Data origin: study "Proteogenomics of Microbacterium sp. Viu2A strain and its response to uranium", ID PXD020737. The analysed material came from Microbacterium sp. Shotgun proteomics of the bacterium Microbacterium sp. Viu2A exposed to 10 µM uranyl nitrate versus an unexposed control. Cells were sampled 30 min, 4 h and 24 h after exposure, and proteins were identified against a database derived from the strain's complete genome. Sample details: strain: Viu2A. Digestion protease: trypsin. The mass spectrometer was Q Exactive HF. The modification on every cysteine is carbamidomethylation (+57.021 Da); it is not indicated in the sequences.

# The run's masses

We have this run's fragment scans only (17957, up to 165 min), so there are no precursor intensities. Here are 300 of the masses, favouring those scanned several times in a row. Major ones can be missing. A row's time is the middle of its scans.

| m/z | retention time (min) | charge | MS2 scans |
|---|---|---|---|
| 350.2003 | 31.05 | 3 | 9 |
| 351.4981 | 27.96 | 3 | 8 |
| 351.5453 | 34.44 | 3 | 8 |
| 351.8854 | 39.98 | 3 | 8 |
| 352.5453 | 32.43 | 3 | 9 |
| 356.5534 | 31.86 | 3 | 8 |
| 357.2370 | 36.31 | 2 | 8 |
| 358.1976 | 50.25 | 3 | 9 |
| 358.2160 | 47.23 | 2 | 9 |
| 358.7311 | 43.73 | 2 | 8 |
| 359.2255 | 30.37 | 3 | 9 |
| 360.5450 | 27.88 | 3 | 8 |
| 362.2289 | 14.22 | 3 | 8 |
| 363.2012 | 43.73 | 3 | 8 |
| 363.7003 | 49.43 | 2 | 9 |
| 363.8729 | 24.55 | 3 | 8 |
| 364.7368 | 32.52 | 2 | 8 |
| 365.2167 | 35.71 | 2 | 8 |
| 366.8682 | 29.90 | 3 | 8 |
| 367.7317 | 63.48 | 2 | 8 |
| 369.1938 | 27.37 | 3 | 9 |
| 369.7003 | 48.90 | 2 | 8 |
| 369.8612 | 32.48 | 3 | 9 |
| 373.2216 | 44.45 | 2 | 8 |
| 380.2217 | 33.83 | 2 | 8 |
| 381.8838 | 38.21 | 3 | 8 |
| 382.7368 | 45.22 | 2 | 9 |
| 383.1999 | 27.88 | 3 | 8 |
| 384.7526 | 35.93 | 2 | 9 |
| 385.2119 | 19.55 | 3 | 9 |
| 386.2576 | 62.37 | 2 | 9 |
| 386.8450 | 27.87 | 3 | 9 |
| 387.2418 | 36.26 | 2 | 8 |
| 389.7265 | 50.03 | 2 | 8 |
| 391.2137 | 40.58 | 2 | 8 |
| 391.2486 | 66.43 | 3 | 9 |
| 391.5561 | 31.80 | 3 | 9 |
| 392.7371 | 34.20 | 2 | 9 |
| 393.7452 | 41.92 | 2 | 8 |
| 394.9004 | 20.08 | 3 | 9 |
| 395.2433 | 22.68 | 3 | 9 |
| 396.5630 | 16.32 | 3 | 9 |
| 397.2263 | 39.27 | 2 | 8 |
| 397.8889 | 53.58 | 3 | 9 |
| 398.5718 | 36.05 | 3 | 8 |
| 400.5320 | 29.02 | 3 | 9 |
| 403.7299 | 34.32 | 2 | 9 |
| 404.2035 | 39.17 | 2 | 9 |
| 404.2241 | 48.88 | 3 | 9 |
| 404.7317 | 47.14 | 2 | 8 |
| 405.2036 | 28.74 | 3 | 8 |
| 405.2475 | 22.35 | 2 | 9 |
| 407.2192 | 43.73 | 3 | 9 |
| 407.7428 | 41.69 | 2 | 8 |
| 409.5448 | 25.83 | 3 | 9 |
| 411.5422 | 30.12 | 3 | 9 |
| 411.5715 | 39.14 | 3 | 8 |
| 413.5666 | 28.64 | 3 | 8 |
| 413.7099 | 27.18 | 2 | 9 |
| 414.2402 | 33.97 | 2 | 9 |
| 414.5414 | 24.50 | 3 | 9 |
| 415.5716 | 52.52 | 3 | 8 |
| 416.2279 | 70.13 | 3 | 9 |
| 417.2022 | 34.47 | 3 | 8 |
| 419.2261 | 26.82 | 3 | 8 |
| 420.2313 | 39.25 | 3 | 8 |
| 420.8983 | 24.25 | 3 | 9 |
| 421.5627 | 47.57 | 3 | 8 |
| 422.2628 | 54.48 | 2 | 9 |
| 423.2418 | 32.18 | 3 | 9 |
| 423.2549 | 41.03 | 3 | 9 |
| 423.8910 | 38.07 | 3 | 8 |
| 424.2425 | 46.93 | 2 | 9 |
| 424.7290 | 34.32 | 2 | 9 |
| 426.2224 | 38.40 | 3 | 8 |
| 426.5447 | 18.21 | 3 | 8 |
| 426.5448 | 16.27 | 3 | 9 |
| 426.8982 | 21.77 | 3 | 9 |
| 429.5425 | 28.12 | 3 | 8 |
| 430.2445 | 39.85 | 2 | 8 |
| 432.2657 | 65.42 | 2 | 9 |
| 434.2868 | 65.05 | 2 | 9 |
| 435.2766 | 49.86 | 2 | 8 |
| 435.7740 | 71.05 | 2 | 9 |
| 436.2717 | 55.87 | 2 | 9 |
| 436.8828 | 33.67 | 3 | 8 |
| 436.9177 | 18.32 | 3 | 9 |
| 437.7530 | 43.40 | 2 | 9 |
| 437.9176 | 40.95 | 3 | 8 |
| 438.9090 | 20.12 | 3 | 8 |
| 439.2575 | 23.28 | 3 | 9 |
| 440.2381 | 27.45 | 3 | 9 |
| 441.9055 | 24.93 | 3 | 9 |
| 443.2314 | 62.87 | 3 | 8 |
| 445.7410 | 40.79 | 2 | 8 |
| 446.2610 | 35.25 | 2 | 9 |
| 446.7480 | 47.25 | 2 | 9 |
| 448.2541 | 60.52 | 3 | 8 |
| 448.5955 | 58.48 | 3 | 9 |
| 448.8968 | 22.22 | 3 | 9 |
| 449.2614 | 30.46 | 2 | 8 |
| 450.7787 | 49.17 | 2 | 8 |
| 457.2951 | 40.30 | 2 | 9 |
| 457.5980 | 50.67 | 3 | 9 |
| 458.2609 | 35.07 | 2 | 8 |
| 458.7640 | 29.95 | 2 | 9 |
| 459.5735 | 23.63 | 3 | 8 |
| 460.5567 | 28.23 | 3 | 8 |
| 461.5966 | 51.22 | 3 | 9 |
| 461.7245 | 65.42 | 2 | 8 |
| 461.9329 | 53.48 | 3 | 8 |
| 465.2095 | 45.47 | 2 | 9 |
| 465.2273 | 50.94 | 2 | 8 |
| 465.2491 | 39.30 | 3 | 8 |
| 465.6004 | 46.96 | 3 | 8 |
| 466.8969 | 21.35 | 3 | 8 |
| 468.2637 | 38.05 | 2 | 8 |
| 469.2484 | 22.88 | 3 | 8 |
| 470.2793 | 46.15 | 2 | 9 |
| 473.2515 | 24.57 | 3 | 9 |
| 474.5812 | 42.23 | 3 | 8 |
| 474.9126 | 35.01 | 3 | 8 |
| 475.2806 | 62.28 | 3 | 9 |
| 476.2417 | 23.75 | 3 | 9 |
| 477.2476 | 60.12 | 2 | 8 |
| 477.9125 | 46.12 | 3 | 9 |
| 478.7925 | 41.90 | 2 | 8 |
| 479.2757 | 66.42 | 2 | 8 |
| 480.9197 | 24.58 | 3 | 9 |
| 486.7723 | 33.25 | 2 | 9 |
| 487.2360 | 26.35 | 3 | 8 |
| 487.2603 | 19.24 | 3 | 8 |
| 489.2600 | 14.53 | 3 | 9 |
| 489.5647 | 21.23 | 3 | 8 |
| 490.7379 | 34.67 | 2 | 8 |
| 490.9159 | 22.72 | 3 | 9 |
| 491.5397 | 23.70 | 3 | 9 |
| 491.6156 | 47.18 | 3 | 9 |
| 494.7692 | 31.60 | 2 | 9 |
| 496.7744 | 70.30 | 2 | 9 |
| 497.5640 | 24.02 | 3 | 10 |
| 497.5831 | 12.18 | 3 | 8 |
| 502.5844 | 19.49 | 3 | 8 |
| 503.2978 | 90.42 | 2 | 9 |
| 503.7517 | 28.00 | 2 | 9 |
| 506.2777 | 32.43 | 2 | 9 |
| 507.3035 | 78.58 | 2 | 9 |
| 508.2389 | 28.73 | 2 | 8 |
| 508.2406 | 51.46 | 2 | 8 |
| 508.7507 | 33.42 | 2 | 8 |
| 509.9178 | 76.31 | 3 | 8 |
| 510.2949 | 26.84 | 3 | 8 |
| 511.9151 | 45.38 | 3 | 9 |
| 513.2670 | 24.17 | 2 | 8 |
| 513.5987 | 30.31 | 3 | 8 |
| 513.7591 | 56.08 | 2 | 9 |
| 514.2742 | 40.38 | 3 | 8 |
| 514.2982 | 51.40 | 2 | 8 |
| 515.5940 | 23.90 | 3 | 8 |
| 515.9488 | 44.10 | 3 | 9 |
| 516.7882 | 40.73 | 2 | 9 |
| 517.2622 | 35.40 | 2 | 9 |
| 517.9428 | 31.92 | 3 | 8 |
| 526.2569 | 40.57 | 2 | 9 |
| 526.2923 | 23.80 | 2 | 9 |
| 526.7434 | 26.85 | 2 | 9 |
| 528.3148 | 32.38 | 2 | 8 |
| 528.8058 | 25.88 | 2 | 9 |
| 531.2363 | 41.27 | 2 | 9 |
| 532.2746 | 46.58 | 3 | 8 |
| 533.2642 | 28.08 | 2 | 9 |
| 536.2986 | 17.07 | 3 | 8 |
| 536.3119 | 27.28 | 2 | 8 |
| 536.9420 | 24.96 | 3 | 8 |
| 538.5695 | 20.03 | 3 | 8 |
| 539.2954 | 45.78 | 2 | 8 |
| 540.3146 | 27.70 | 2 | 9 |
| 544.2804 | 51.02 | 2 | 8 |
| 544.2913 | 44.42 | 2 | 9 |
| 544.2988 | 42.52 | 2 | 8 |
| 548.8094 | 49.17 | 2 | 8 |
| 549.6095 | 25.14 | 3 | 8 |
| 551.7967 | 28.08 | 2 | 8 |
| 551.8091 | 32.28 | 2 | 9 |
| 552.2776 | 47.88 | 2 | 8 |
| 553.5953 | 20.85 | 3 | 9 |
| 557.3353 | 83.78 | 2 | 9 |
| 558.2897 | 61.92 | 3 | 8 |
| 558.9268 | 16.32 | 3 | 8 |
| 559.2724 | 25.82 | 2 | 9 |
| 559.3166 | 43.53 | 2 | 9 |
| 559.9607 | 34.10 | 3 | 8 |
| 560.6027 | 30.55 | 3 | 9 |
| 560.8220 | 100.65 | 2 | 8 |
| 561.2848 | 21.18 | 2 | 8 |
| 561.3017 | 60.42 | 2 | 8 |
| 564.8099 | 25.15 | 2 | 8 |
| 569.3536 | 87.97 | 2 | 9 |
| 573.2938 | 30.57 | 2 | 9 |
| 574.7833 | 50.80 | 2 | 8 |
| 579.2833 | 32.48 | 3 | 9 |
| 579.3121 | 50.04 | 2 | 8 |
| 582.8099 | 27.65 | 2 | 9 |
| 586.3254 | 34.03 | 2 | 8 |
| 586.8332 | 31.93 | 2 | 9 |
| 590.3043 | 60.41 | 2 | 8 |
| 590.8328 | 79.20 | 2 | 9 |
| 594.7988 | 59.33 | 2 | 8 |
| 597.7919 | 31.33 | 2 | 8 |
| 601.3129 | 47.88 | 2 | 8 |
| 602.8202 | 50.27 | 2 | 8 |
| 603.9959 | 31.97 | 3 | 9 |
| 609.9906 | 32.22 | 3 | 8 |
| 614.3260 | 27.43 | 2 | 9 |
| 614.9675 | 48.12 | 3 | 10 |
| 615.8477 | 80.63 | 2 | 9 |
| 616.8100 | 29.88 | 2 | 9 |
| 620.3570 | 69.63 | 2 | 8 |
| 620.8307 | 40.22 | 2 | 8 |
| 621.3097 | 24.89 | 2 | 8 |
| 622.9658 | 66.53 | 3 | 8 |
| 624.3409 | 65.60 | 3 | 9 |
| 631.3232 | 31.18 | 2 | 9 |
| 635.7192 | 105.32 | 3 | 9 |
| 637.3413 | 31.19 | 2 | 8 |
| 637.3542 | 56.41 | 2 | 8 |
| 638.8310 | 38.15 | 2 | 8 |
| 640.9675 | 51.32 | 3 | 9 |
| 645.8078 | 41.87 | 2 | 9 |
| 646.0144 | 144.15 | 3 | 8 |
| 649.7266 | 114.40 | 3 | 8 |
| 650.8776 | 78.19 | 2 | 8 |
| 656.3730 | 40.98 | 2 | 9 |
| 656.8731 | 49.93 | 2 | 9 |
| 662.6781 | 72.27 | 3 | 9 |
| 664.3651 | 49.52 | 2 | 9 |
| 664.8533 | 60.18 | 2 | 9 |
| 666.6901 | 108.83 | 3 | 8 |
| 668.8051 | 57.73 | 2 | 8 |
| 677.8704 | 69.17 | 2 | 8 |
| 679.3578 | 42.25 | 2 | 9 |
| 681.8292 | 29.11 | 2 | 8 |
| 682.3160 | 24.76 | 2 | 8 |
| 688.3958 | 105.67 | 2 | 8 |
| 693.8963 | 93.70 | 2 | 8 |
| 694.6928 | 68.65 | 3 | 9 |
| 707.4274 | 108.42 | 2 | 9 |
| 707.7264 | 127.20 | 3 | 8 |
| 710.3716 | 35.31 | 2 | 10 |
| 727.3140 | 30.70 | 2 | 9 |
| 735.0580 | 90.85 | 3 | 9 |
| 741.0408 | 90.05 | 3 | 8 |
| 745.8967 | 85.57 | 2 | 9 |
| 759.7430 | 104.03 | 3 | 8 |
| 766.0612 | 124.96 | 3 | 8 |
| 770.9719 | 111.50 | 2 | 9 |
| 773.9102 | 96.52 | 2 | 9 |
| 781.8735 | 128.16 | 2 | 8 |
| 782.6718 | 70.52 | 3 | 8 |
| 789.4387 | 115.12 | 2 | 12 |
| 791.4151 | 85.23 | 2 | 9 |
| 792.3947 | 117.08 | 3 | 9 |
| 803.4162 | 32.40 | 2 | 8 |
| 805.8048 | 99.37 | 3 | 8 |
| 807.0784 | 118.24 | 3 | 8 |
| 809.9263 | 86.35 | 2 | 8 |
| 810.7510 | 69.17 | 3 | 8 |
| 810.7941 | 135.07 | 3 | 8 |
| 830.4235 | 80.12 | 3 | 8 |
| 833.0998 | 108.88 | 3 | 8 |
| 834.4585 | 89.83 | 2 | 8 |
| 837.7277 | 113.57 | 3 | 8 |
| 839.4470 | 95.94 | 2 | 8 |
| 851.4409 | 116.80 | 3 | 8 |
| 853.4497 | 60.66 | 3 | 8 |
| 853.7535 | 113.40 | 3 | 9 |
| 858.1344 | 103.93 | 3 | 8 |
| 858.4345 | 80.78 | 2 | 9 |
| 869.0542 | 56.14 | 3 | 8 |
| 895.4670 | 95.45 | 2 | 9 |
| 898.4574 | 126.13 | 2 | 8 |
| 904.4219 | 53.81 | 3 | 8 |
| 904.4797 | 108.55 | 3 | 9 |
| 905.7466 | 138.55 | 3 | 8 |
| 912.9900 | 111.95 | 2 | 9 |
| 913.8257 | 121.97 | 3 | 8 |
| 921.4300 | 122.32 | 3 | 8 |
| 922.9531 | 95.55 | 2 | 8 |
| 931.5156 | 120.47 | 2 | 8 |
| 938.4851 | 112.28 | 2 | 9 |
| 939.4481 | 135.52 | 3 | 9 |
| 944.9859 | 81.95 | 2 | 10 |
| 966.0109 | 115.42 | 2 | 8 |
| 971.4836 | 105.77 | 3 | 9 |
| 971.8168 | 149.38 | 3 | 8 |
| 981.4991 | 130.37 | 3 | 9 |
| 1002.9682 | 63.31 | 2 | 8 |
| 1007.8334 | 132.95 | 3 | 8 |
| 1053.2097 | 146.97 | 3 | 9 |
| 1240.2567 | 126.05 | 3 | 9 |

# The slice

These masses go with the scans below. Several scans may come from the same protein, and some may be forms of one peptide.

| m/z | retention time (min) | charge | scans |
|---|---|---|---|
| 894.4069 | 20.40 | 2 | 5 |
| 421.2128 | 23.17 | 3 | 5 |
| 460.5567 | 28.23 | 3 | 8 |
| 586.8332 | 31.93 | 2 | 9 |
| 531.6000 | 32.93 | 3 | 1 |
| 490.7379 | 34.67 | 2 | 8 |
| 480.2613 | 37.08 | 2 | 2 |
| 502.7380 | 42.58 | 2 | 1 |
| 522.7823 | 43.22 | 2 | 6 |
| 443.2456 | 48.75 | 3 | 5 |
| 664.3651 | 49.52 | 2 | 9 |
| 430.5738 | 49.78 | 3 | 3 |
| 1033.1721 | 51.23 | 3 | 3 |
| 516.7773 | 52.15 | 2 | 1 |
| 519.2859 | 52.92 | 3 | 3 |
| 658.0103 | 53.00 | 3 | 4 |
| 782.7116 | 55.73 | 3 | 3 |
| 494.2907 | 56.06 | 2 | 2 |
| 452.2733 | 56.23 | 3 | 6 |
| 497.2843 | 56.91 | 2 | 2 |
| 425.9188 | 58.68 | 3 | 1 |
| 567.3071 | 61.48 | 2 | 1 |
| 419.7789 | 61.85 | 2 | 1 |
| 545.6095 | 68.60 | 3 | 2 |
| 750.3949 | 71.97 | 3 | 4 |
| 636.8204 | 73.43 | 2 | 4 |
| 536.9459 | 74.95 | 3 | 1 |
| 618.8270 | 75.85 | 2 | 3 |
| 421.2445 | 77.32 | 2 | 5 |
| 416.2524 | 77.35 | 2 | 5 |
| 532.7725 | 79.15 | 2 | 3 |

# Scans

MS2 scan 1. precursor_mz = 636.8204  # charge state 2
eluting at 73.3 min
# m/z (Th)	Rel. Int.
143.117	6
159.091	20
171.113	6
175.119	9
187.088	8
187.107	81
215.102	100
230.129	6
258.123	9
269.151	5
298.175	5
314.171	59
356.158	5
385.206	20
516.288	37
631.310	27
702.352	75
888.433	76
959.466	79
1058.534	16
Assignments: y(1) = 175.119; y(5) = 516.288; y(6) = 631.310; y(7) = 702.352; y(8) = 888.433; y(9) = 959.466; y(10) = 1058.534; b(2) = 215.102; b(3) = 314.171; b(4) = 385.206; a(2) = 187.107; int VA-CO = 143.117; int VA = 171.113; int AW-CO = 230.129; int AW = 258.123; imm W = 159.091
Likeliest peptide: DVVAWADANGVR, 0.99

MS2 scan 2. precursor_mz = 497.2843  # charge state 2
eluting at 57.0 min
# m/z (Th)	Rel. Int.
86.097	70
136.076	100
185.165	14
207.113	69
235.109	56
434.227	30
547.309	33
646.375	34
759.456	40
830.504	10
Assignments: y(4) = 434.227; y(5) = 547.309; y(6) = 646.375; y(7) = 759.456; y(8) = 830.504; b(2) = 235.109; a(2) = 207.113; imm L/I = 86.097; imm Y = 136.076
Likeliest peptide: YALVIGTEK, 0.99

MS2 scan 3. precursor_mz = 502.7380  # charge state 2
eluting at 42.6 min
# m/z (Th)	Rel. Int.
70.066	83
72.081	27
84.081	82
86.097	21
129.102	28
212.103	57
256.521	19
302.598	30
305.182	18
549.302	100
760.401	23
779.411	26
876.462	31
Assignments: y(3) = 305.182; y(5) = 549.302; y(7) = 760.401; y(1)-H2O = 129.102; int PN = 212.103; imm P = 70.066; imm K-NH3 = 84.081
Likeliest peptide: EDPNPFTGK, 0.90

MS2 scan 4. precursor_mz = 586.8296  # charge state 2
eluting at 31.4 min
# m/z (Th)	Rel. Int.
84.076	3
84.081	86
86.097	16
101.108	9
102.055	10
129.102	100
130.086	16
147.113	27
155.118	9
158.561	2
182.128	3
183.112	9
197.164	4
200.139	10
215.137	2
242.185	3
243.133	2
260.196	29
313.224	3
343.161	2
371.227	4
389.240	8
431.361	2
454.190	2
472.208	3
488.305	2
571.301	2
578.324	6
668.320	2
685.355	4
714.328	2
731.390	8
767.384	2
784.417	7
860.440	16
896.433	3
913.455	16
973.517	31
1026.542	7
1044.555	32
Assignments: y(1) = 147.113; y(2) = 260.196; y(3) = 389.240; y(4) = 488.305; y(6) = 731.390; y(7) = 860.440; y(8) = 973.517; y(9) = 1044.555; b(2) = 200.139; b(3) = 313.224; b(5) = 571.301; b(6) = 685.355; b(7) = 784.417; b(8) = 913.455; b(9) = 1026.542; y(1)-H2O = 129.102; y(1)-NH3 = 130.086; y(2)-H2O = 242.185; y(3)-H2O = 371.227; b(2)-H2O = 182.128; b(2)-NH3 = 183.112; b(6)-NH3 = 668.320; b(7)-NH3 = 767.384; b(8)-NH3 = 896.433; a(1) = 101.108; p-NH3^2 = 578.324; int LE-CO = 215.137; int LE = 243.133; int ENV = 343.161; imm K-NH3 = 84.081; imm L/I = 86.097; imm E = 102.055
Likeliest peptide: KALEENVELK, 0.99

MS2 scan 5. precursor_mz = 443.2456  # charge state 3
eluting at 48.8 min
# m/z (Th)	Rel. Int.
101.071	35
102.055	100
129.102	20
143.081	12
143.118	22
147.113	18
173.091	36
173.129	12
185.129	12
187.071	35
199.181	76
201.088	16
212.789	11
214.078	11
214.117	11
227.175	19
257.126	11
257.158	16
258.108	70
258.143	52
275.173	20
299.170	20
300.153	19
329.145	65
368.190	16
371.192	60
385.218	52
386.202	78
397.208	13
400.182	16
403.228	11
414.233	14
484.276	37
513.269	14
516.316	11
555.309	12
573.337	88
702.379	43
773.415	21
Assignments: y(1) = 147.113; y(2) = 275.173; y(3) = 403.228; y(4) = 516.316; y(5) = 573.337; y(6) = 702.379; y(7) = 773.415; b(2) = 227.175; b(5) = 484.276; b(6) = 555.309; y(1)-H2O = 129.102; y(2)-H2O = 257.158; y(2)-NH3 = 258.143; y(3)-H2O = 385.218; y(3)-NH3 = 386.202; a(2) = 199.181; int AA = 143.081; int AE-CO = 173.091; int IA = 185.129; int AD = 187.071; int AE = 201.088; int AAA = 214.117; int QQ = 257.126; int ADA = 258.108; int GLQ = 299.170; int IAD = 300.153; int ADAA = 329.145; int IADA = 371.192; imm Q = 101.071; imm E = 102.055
Likeliest peptide: IIADAAAEGLQQK, 0.99

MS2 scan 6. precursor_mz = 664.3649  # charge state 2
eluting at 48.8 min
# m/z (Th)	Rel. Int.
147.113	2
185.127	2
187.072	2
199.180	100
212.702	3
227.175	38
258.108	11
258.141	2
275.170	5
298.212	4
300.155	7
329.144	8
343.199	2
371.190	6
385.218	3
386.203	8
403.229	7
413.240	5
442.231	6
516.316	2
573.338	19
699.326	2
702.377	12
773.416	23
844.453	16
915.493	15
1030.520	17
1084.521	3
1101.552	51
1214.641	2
Same neutral mass as scan 5, at another charge and at about the same time. Shared peaks include that scan's b(2), y(1), y(2), y(3), y(4), y(5), y(6) and y(7).
Assignments: y(1) = 147.113; y(2) = 275.170; y(3) = 403.229; y(4) = 516.316; y(5) = 573.338; y(6) = 702.377; y(7) = 773.416; y(8) = 844.453; y(9) = 915.493; y(10) = 1030.520; y(11) = 1101.552; y(12) = 1214.641; b(2) = 227.175; b(3) = 298.212; b(4) = 413.240; y(2)-NH3 = 258.141; y(3)-H2O = 385.218; y(3)-NH3 = 386.203; y(11)-NH3 = 1084.521; a(2) = 199.180; int IA = 185.127; int AD = 187.072; int ADA = 258.108; int IAD = 300.155; int ADAA = 329.144; int IADA = 371.190
Likeliest peptide: IIADAAAEGLQQK, 0.99

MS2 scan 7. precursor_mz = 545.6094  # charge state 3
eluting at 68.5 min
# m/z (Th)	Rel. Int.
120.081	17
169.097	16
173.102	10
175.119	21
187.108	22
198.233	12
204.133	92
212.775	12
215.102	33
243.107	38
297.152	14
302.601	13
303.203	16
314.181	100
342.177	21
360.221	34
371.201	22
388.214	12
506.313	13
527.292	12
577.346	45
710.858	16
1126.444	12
Assignments: y(1) = 175.119; y(4) = 506.313; y(5) = 577.346; y(13)^2 = 710.858; b(2) = 215.102; a(2) = 187.108; imm F = 120.081
Likeliest peptide: VDGISRDEADAFALR, 0.90

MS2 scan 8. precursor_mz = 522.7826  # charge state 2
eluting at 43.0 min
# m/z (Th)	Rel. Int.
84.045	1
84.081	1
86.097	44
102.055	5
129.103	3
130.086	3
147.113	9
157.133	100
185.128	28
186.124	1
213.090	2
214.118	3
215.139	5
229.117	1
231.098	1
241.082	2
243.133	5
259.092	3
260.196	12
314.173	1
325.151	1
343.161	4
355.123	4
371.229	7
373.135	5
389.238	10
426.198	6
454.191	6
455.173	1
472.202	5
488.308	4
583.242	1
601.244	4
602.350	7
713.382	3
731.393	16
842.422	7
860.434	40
Compared with scan 4, the neutral mass is about 128.09 Da lighter. Shared peaks include that scan's y(1), y(2), y(3), y(4), y(6) and y(7). Shifted by that mass: scan 4's b(3) to 185.128 (b(2) here).
Assignments: y(1) = 147.113; y(2) = 260.196; y(3) = 389.238; y(4) = 488.308; y(5) = 602.350; y(6) = 731.393; y(7) = 860.434; b(2) = 185.128; b(3) = 314.173; y(1)-H2O = 129.103; y(1)-NH3 = 130.086; y(3)-H2O = 371.229; y(6)-H2O = 713.382; y(7)-H2O = 842.422; a(2) = 157.133; int NV-CO = 186.124; int NV = 214.118; int LE-CO = 215.139; int VE = 229.117; int EE-CO = 231.098; int EE-H2O = 241.082; int LE = 243.133; int EE = 259.092; int ENV-H2O = 325.151; int ENV = 343.161; int EEN-H2O = 355.123; int EEN = 373.135; int EENV = 472.202; imm E-H2O = 84.045; imm K-NH3 = 84.081; imm L/I = 86.097; imm E = 102.055
Likeliest peptide: ALEENVELK, 0.99

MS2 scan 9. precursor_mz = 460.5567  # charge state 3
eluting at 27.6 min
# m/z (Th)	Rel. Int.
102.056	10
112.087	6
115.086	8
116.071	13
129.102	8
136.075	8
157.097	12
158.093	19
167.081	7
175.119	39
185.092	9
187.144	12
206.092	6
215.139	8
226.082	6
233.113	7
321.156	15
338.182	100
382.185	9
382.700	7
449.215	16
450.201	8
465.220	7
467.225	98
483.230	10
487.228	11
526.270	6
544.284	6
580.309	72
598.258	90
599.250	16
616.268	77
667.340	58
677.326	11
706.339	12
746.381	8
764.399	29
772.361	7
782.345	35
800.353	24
Assignments: y(1) = 175.119; y(2) = 338.182; y(3) = 467.225; y(4) = 580.309; y(5) = 667.340; y(6) = 764.399; y(6)^2 = 382.700; b(5) = 616.268; b(7) = 800.353; y(1)-NH3 = 158.093; y(2)-NH3 = 321.156; y(3)-H2O = 449.215; y(3)-NH3 = 450.201; y(6)-H2O = 746.381; b(2)-H2O = 226.082; b(3)-H2O = 382.185; b(4)-H2O = 483.230; b(5)-H2O = 598.258; b(7)-H2O = 782.345; a(1) = 102.056; a(7) = 772.361; int PS-CO = 157.097; int PS-H2O = 167.081; int PS = 185.092; int NRTD = 487.228; imm R-NH3 = 112.087; imm Y = 136.075
Likeliest peptide: ENRTDPSIEYR, 0.99

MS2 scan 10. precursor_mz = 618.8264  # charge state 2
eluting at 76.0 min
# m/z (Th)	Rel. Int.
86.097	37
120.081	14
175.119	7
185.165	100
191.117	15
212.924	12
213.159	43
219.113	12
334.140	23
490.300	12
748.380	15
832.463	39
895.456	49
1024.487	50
Assignments: y(1) = 175.119; y(4) = 490.300; y(6) = 748.380; y(7) = 895.456; y(8) = 1024.487; b(2) = 213.159; a(2) = 185.165; imm L/I = 86.097; imm F = 120.081
Likeliest peptide: VLEFEETLTR, 0.99

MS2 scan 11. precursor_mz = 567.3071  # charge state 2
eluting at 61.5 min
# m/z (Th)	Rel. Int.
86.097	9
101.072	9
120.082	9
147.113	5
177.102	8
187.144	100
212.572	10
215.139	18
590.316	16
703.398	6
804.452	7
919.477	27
Assignments: y(1) = 147.113; y(6) = 590.316; y(7) = 703.398; y(8) = 804.452; y(9) = 919.477; b(2) = 215.139; a(2) = 187.144; imm L/I = 86.097
Likeliest peptide: TLDTLGSLEGK, 0.99

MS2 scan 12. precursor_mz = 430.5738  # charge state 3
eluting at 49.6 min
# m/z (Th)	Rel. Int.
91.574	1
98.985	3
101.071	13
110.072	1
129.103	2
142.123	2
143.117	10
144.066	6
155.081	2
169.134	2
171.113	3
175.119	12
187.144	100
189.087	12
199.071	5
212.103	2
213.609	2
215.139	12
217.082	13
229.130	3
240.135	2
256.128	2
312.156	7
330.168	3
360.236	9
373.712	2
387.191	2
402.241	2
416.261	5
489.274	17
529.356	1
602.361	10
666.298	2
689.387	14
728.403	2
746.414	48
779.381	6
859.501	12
Against scan 11, the neutral mass is about 156.10 Da heavier. Recurring here: that scan's b(2). Moved by the same mass: that scan's y(6) to 746.414 (y(7) here), y(7) to 859.501 (y(8) here).
Assignments: y(1) = 175.119; y(3) = 360.236; y(4) = 489.274; y(5) = 602.361; y(6) = 689.387; y(7) = 746.414; y(7)^2 = 373.712; y(8) = 859.501; b(2) = 215.139; b(3) = 330.168; y(7)-H2O = 728.403; b(3)-H2O = 312.156; a(2) = 187.144; int LG-CO = 143.117; int LG = 171.113; int DT-CO = 189.087; int DT-H2O = 199.071; int DT = 217.082
Likeliest peptide: TLDTLGSLEGKR, 0.99

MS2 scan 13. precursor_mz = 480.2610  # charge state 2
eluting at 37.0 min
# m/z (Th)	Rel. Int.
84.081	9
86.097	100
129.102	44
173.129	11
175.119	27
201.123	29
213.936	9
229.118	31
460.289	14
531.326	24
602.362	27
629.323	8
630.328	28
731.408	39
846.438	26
Assignments: y(1) = 175.119; y(4) = 460.289; y(5) = 531.326; y(6) = 602.362; y(7) = 731.408; y(8) = 846.438; b(2) = 229.118; a(2) = 201.123; imm L/I = 86.097
Likeliest peptide: IDEAALATR, 0.99

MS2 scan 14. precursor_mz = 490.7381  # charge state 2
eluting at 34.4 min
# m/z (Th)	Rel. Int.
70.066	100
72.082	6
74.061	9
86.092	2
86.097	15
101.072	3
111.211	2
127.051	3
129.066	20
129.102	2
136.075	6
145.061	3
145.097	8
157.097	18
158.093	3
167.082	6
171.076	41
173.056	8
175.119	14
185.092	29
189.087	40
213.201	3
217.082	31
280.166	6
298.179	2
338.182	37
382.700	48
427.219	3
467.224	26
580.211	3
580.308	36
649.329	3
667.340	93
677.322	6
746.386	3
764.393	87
Relative to scan 9, this peptide measures about 399.19 Da lighter. Recurring here: that scan's y(1), y(2), y(3), y(4), y(5), y(6) and y(6)^2. Moved by the same mass: scan 9's b(5) to 217.082 (b(2) here).
Assignments: y(1) = 175.119; y(2) = 338.182; y(3) = 467.224; y(4) = 580.308; y(5) = 667.340; y(6) = 764.393; y(6)^2 = 382.700; b(2) = 217.082; y(1)-NH3 = 158.093; y(5)-H2O = 649.329; y(6)-H2O = 746.386; a(1) = 74.061; a(2) = 189.087; int PS-CO = 157.097; int PS-H2O = 167.082; int PS = 185.092; int PSIE = 427.219; imm P = 70.066; imm L/I = 86.097; imm Y = 136.075
Likeliest peptide: TDPSIEYR, 0.99

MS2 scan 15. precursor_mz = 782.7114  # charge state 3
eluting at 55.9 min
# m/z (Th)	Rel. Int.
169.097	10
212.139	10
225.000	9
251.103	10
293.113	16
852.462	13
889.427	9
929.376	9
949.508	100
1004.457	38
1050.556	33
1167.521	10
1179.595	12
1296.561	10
Assignments: y(8) = 852.462; y(9) = 949.508; y(10) = 1050.556; y(11) = 1179.595; b(7) = 889.427; b(8) = 1004.457; b(9) = 1167.521; b(10) = 1296.561; b(2)-CH4SO = 212.139; int PA = 169.097; int YE = 293.113
Likeliest peptide: M(+15.99)KELEELDYETPANSGFTKK, 0.90

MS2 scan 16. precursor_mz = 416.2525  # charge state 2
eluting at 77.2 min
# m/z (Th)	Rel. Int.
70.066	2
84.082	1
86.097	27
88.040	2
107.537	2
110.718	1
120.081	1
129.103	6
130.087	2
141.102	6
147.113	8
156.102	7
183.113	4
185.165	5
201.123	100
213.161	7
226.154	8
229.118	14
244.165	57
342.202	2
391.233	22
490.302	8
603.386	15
Assignments: y(1) = 147.113; y(2) = 244.165; y(3) = 391.233; y(4) = 490.302; y(5) = 603.386; b(2) = 229.118; b(3) = 342.202; y(1)-H2O = 129.103; y(1)-NH3 = 130.087; y(2)-H2O = 226.154; a(1) = 88.040; a(2) = 201.123; int IV-CO = 185.165; int IV = 213.161; imm P = 70.066; imm K-NH3 = 84.082; imm L/I = 86.097; imm F = 120.081
Likeliest peptide: DIIVFPK, 0.99

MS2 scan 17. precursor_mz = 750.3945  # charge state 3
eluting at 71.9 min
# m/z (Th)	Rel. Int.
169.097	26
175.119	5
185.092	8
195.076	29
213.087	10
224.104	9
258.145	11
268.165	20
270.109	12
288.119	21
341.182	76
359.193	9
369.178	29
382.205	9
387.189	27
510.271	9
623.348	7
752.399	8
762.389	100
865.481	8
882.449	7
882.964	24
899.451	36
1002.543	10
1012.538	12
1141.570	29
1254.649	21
Assignments: y(1) = 175.119; y(6) = 762.389; y(7) = 899.451; y(8) = 1012.538; y(9) = 1141.570; y(10) = 1254.649; y(15)^2 = 882.449; b(3) = 288.119; b(4) = 387.189; b(2)-H2O = 213.087; b(3)-H2O = 270.109; b(4)-H2O = 369.178; a(4) = 359.193; int PA = 169.097; int TGV = 258.145; int VPA = 268.165; int PAVN = 382.205; int PAVNQ = 510.271; int PAVNQI = 623.348
Likeliest peptide: ETGVVPAVNQIELHPAYQQR, 0.90

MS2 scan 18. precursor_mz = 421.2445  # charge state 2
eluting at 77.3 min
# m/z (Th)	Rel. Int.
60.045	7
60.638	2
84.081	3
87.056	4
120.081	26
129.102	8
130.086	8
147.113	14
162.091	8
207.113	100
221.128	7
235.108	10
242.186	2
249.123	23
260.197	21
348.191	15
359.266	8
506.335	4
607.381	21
Assignments: y(1) = 147.113; y(2) = 260.197; y(3) = 359.266; y(4) = 506.335; y(5) = 607.381; b(2) = 235.108; y(1)-H2O = 129.102; y(1)-NH3 = 130.086; y(2)-H2O = 242.186; a(1) = 60.045; a(2) = 207.113; int FT-CO = 221.128; int FT = 249.123; int TFV = 348.191; imm K-NH3 = 84.081; imm F = 120.081
Likeliest peptide: SFTFVLK, 0.99

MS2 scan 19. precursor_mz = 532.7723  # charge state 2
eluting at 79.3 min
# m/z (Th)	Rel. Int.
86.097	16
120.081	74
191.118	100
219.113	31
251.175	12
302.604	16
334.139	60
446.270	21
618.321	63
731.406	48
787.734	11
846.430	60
Assignments: y(4) = 446.270; y(6) = 618.321; y(7) = 731.406; y(8) = 846.430; b(2) = 219.113; b(3) = 334.139; a(2) = 191.118; imm L/I = 86.097; imm F = 120.081
Likeliest peptide: AFDLGDALSR, 0.90

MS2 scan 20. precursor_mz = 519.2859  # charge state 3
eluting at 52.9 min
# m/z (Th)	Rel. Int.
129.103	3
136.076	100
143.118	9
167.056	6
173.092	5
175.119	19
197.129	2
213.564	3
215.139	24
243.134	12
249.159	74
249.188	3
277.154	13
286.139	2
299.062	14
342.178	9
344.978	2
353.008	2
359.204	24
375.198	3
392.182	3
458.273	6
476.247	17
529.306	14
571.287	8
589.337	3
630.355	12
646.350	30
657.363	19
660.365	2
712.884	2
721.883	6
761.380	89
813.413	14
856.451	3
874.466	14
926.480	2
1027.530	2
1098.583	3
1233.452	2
Assignments: y(1) = 175.119; y(3) = 359.204; y(4) = 458.273; y(5) = 529.306; y(6) = 630.355; y(12)^2 = 657.363; y(13)^2 = 721.883; b(2) = 243.134; b(7) = 813.413; b(8) = 926.480; b(9) = 1027.530; b(10) = 1098.583; y(3)-NH3 = 342.178; y(13)-H2O^2 = 712.884; a(2) = 215.139
Likeliest peptide: LEAERVDITAVPSR, 0.99

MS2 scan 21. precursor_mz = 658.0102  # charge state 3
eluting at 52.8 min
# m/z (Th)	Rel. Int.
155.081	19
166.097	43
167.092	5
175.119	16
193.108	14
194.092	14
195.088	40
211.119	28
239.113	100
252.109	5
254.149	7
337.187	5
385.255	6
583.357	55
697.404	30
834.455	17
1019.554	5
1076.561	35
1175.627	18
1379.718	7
Assignments: y(1) = 175.119; y(3) = 385.255; y(5) = 583.357; y(6) = 697.404; y(7) = 834.455; y(10) = 1076.561; y(11) = 1175.627; y(13) = 1379.718; b(2) = 239.113; a(2) = 211.119; int PG = 155.081; int HN = 252.109; int PGV = 254.149
Likeliest peptide: HTPGVTGFVGNAHNPTPLR, 0.99

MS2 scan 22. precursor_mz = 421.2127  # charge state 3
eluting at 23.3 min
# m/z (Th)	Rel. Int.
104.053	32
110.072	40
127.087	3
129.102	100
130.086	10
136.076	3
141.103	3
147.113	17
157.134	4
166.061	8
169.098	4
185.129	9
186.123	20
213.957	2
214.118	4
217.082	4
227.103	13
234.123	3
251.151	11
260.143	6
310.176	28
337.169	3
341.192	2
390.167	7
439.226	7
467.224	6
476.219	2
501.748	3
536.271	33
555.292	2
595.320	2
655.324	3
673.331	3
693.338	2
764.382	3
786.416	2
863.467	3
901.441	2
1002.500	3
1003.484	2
Assignments: y(1) = 147.113; y(2) = 310.176; y(4) = 536.271; y(5) = 673.331; y(5)^2 = 337.169; y(6) = 786.416; y(7) = 901.441; y(8)^2 = 501.748; b(2) = 260.143; b(4) = 476.219; y(1)-H2O = 129.102; y(1)-NH3 = 130.086; y(5)-H2O = 655.324; int TD = 217.082; int PE = 227.103; int IH = 251.151; int PEY = 390.167; int TDIH = 467.224; imm M = 104.053; imm H = 110.072; imm Y = 136.076
Likeliest peptide: MKTDIHPEYK, 0.99

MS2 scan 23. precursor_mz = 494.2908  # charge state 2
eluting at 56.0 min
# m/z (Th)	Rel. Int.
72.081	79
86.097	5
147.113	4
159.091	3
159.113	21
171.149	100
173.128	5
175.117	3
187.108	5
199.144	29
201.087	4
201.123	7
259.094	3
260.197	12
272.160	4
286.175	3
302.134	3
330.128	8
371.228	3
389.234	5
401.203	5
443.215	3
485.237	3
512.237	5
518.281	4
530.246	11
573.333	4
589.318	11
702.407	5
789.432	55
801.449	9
Assignments: y(1) = 147.113; y(2) = 260.197; y(3) = 389.234; y(4) = 518.281; y(5) = 589.318; y(6) = 702.407; y(7) = 789.432; b(2) = 199.144; b(3) = 286.175; y(3)-H2O = 371.228; a(2) = 171.149; int VS-CO = 159.113; int SL-CO = 173.128; int VS = 187.108; int AE = 201.087; int SL = 201.123; int EE = 259.094; int SLA = 272.160; int AEE = 330.128; int SLAE = 401.203; int LAEE = 443.215; imm V = 72.081; imm L/I = 86.097
Likeliest peptide: VVSLAEEIK, 0.99

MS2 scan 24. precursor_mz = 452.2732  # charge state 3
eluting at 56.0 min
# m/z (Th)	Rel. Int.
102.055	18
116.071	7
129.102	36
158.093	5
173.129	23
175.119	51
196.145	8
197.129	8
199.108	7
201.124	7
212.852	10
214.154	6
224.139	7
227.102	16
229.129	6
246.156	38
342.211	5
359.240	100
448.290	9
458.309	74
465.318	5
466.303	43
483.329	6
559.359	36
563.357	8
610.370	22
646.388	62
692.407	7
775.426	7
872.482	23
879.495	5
Assignments: y(1) = 175.119; y(2) = 246.156; y(3) = 359.240; y(4) = 458.309; y(5) = 559.359; y(6) = 646.388; y(7) = 775.426; y(8) = 872.482; b(4) = 483.329; y(1)-NH3 = 158.093; y(2)-NH3 = 229.129; y(3)-NH3 = 342.211; b(2)-H2O = 224.139; b(4)-H2O = 465.318; b(4)-NH3 = 466.303; b(5)-NH3 = 563.357; b(8)-H2O = 879.495; a(2) = 214.154; int TV-CO = 173.129; int PE-CO = 199.108; int TV = 201.124; int PE = 227.102; imm E = 102.055
Likeliest peptide: QLKLPESTVIAR, 0.99

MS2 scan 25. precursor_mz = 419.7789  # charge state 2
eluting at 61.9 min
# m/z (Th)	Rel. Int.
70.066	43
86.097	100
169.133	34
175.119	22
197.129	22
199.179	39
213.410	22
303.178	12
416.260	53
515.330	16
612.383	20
Assignments: y(1) = 175.119; y(3) = 303.178; y(4) = 416.260; y(5) = 515.330; y(6) = 612.383; a(2) = 199.179; int PV-CO = 169.133; int PV = 197.129; imm P = 70.066; imm L/I = 86.097
Likeliest peptide: LLPVIGAR, 0.99

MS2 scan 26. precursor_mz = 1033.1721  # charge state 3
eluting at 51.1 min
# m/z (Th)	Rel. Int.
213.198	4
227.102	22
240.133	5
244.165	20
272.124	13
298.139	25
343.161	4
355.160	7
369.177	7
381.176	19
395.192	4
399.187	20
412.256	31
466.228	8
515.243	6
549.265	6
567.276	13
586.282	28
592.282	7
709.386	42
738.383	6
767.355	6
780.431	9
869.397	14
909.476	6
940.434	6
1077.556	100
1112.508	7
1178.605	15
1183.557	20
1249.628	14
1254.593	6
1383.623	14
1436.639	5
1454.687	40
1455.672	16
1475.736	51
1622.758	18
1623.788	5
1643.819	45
Assignments: no assignments
Likeliest peptide: not identified

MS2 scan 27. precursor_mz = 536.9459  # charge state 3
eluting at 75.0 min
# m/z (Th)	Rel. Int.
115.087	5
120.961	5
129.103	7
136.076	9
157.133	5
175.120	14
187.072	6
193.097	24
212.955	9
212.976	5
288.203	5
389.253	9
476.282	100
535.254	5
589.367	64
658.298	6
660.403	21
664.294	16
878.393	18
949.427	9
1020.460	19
Assignments: y(1) = 175.120; y(2) = 288.203; y(3) = 389.253; y(4) = 476.282; y(5) = 589.367; y(6) = 660.403; b(5) = 535.254; b(6) = 664.294; b(8) = 878.393; b(9) = 949.427; b(10) = 1020.460; a(2) = 193.097; int DA = 187.072; imm Y = 136.076
Likeliest peptide: GYDKAEVDAALSTLR, 0.99

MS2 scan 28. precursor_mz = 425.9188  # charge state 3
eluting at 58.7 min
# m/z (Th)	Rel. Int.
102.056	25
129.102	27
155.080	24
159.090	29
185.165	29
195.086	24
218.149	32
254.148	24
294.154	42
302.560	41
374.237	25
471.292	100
Assignments: y(2) = 218.149; y(4) = 374.237; y(5) = 471.292; b(2) = 195.086; b(3) = 294.154; y(1)-H2O = 129.102; int PG = 155.080; int GVP = 254.148; imm E = 102.056
Likeliest peptide: GHVLLEGVPGVAK, 0.90

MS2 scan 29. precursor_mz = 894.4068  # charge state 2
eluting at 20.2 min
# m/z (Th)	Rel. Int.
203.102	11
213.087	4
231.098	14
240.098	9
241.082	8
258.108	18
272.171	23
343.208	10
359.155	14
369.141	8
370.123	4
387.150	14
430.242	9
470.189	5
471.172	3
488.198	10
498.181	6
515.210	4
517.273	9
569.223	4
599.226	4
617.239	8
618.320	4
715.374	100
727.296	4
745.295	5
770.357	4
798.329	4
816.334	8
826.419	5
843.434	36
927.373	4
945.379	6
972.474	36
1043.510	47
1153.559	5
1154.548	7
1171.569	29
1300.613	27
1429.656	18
Assignments: y(2) = 272.171; y(3) = 343.208; y(4) = 430.242; y(5) = 517.273; y(6) = 618.320; y(7) = 715.374; y(8) = 843.434; y(9) = 972.474; y(10) = 1043.510; y(11) = 1171.569; y(12) = 1300.613; y(13) = 1429.656; b(2) = 231.098; b(3) = 359.155; b(4) = 488.198; b(5) = 617.239; b(6) = 745.295; b(7) = 816.334; b(8) = 945.379; y(11)-H2O = 1153.559; y(11)-NH3 = 1154.548; y(14)-H2O^2 = 770.357; b(2)-H2O = 213.087; b(4)-H2O = 470.189; b(4)-NH3 = 471.172; b(5)-H2O = 599.226; b(6)-H2O = 727.296; b(7)-H2O = 798.329; b(8)-H2O = 927.373; a(2) = 203.102; int EQ-H2O = 240.098; int EQ = 258.108; int EQE-H2O = 369.141; int EQE = 387.150; int QEEQ = 515.210
Likeliest peptide: TEQEEQAEQPTSSAPR, 0.99

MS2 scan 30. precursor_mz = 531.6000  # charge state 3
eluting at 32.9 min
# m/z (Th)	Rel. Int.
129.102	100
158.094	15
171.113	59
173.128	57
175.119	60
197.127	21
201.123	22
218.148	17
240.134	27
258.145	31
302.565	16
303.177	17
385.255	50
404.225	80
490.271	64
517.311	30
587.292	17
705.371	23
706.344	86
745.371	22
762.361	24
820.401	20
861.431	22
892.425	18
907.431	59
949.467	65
Assignments: y(1) = 175.119; y(4) = 404.225; y(5) = 517.311; y(7) = 705.371; y(8) = 820.401; y(9) = 907.431; b(5) = 587.292; y(1)-NH3 = 158.094
Likeliest peptide: KTYGHVSDGMIASAR, 0.99

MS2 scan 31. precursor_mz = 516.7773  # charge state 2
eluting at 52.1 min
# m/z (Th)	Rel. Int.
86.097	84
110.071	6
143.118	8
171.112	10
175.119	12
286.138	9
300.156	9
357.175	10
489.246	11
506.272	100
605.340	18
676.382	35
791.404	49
Assignments: y(1) = 175.119; y(4) = 506.272; y(5) = 605.340; y(6) = 676.382; y(7) = 791.404; b(4) = 357.175; y(4)-NH3 = 489.246; int GL-CO = 143.118; int GL = 171.112; int GLD = 286.138; int LDA = 300.156; imm L/I = 86.097
Likeliest peptide: AGLDAVPAYR, 0.99

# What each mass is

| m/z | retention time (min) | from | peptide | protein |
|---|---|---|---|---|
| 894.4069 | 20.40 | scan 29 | TEQEEQAEQPTSSAPR | Response regulator (A0ACD4BCA7) |
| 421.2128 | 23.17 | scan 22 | MKTDIHPEYK | rpmE2 |
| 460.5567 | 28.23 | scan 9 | ENRTDPSIEYR | Uncharacterized protein (A0A4Y4B7N7) |
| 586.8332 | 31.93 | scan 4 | KALEENVELK | DivIVA domain-containing protein (A0ACD4B9V8) |
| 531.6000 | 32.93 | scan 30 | KTYGHVSDGMIASAR | pheT |
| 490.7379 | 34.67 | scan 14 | TDPSIEYR | Uncharacterized protein (A0A4Y4B7N7) |
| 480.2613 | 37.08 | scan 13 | IDEAALATR | Phospho-2-dehydro-3-deoxyheptonate aldolase (A0A4Y4B7J5) |
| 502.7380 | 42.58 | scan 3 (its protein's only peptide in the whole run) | EDPNPFTGK | Rhamnan synthesis F family protein (A0ACD4B2P7) (rests on one peptide) |
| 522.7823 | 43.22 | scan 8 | ALEENVELK | DivIVA domain-containing protein (A0ACD4B9V8) |
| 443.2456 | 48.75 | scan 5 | IIADAAAEGLQQK | rpsB |
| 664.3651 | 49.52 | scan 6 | IIADAAAEGLQQK | rpsB |
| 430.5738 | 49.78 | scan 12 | TLDTLGSLEGKR | pgk |
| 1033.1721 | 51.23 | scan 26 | unassigned | - |
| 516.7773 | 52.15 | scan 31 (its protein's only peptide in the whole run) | AGLDAVPAYR | hisC (rests on one peptide) |
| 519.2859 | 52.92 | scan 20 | LEAERVDITAVPSR | pheS |
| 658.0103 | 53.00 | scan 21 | HTPGVTGFVGNAHNPTPLR | nusG |
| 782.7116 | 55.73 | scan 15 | M(+15.99)KELEELDYETPANSGFTKK | rpsB |
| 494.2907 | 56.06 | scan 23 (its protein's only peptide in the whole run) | VVSLAEEIK | DUF305 domain-containing protein (A0AAD3X2I6) (rests on one peptide) |
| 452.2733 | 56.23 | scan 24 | QLKLPESTVIAR | Beta-ketoacyl-[acyl-carrier-protein] synthase III (A0A4Y4B9M6) |
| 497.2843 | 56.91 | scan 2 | YALVIGTEK | Beta-ketoacyl-[acyl-carrier-protein] synthase III (A0A4Y4B9M6) |
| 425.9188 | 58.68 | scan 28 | GHVLLEGVPGVAK | MoxR family ATPase (A0AAD3X435) |
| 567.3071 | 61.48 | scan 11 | TLDTLGSLEGK | pgk |
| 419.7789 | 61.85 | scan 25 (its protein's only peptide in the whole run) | LLPVIGAR | murD (rests on one peptide) |
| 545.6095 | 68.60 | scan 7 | VDGISRDEADAFALR | Putative beta-ketoadipyl-CoA thiolase (A0A4Y4B8Z9) |
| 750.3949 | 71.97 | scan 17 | ETGVVPAVNQIELHPAYQQR | 2,5-diketo-D-gluconic acid reductase (A0A4Y4B5M7) |
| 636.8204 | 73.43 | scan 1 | DVVAWADANGVR | 2,5-diketo-D-gluconic acid reductase (A0A4Y4B5M7) |
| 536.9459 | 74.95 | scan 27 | GYDKAEVDAALSTLR | Cell division initiation protein (A0A4Y4B7L8) |
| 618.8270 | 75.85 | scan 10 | VLEFEETLTR | Cell division initiation protein (A0A4Y4B7L8) |
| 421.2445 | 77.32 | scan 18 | SFTFVLK | rplK |
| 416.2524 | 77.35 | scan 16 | DIIVFPK | 2,5-diketo-D-gluconic acid reductase (A0A4Y4B5M7) |
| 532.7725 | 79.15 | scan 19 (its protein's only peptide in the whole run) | AFDLGDALSR | ATP-binding cassette domain-containing protein (A0AAJ5VDD9) (rests on one peptide) |

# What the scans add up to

- Scans 1, 16 and 17: 3 peptides of 2,5-diketo-D-gluconic acid reductase (MLI01_06650, A0A4Y4B5M7, Microbacterium maritypicum). These scans cover residues 152-183 and 226-232 of its 278 residues.
- Scans 2 and 24: 2 peptides of Beta-ketoacyl-[acyl-carrier-protein] synthase III (F6W70_09190, A0A4Y4B9M6, Microbacterium maritypicum). These scans cover residues 144-152 and 271-282 of its 333 residues.
- Scans 4 and 8: 2 peptides of DivIVA domain-containing protein (NMQ05_07210, A0ACD4B9V8, Microbacterium maritypicum). These scans cover residues 40-49 of its 198 residues.
- Scans 5, 6 and 15: 2 peptides of 30S ribosomal protein S2 (rpsB, A0ACD4B1K3, Microbacterium maritypicum). These scans cover residues 114-133 and 217-229 of its 316 residues.
- Scans 9 and 14: 2 peptides of Uncharacterized protein (F6W70_09220, A0A4Y4B7N7, Microbacterium maritypicum). These scans cover residues 151-161 of its 257 residues.
- Scans 10 and 27: 2 peptides of Cell division initiation protein (MLI01_26730, A0A4Y4B7L8, Microbacterium maritypicum). These scans cover residues 56-70 and 278-287 of its 479 residues.
- Scans 11 and 12: 2 peptides of Phosphoglycerate kinase (pgk, A0AAD3X5J6, Microbacterium maritypicum). These scans cover residues 5-16 of its 404 residues.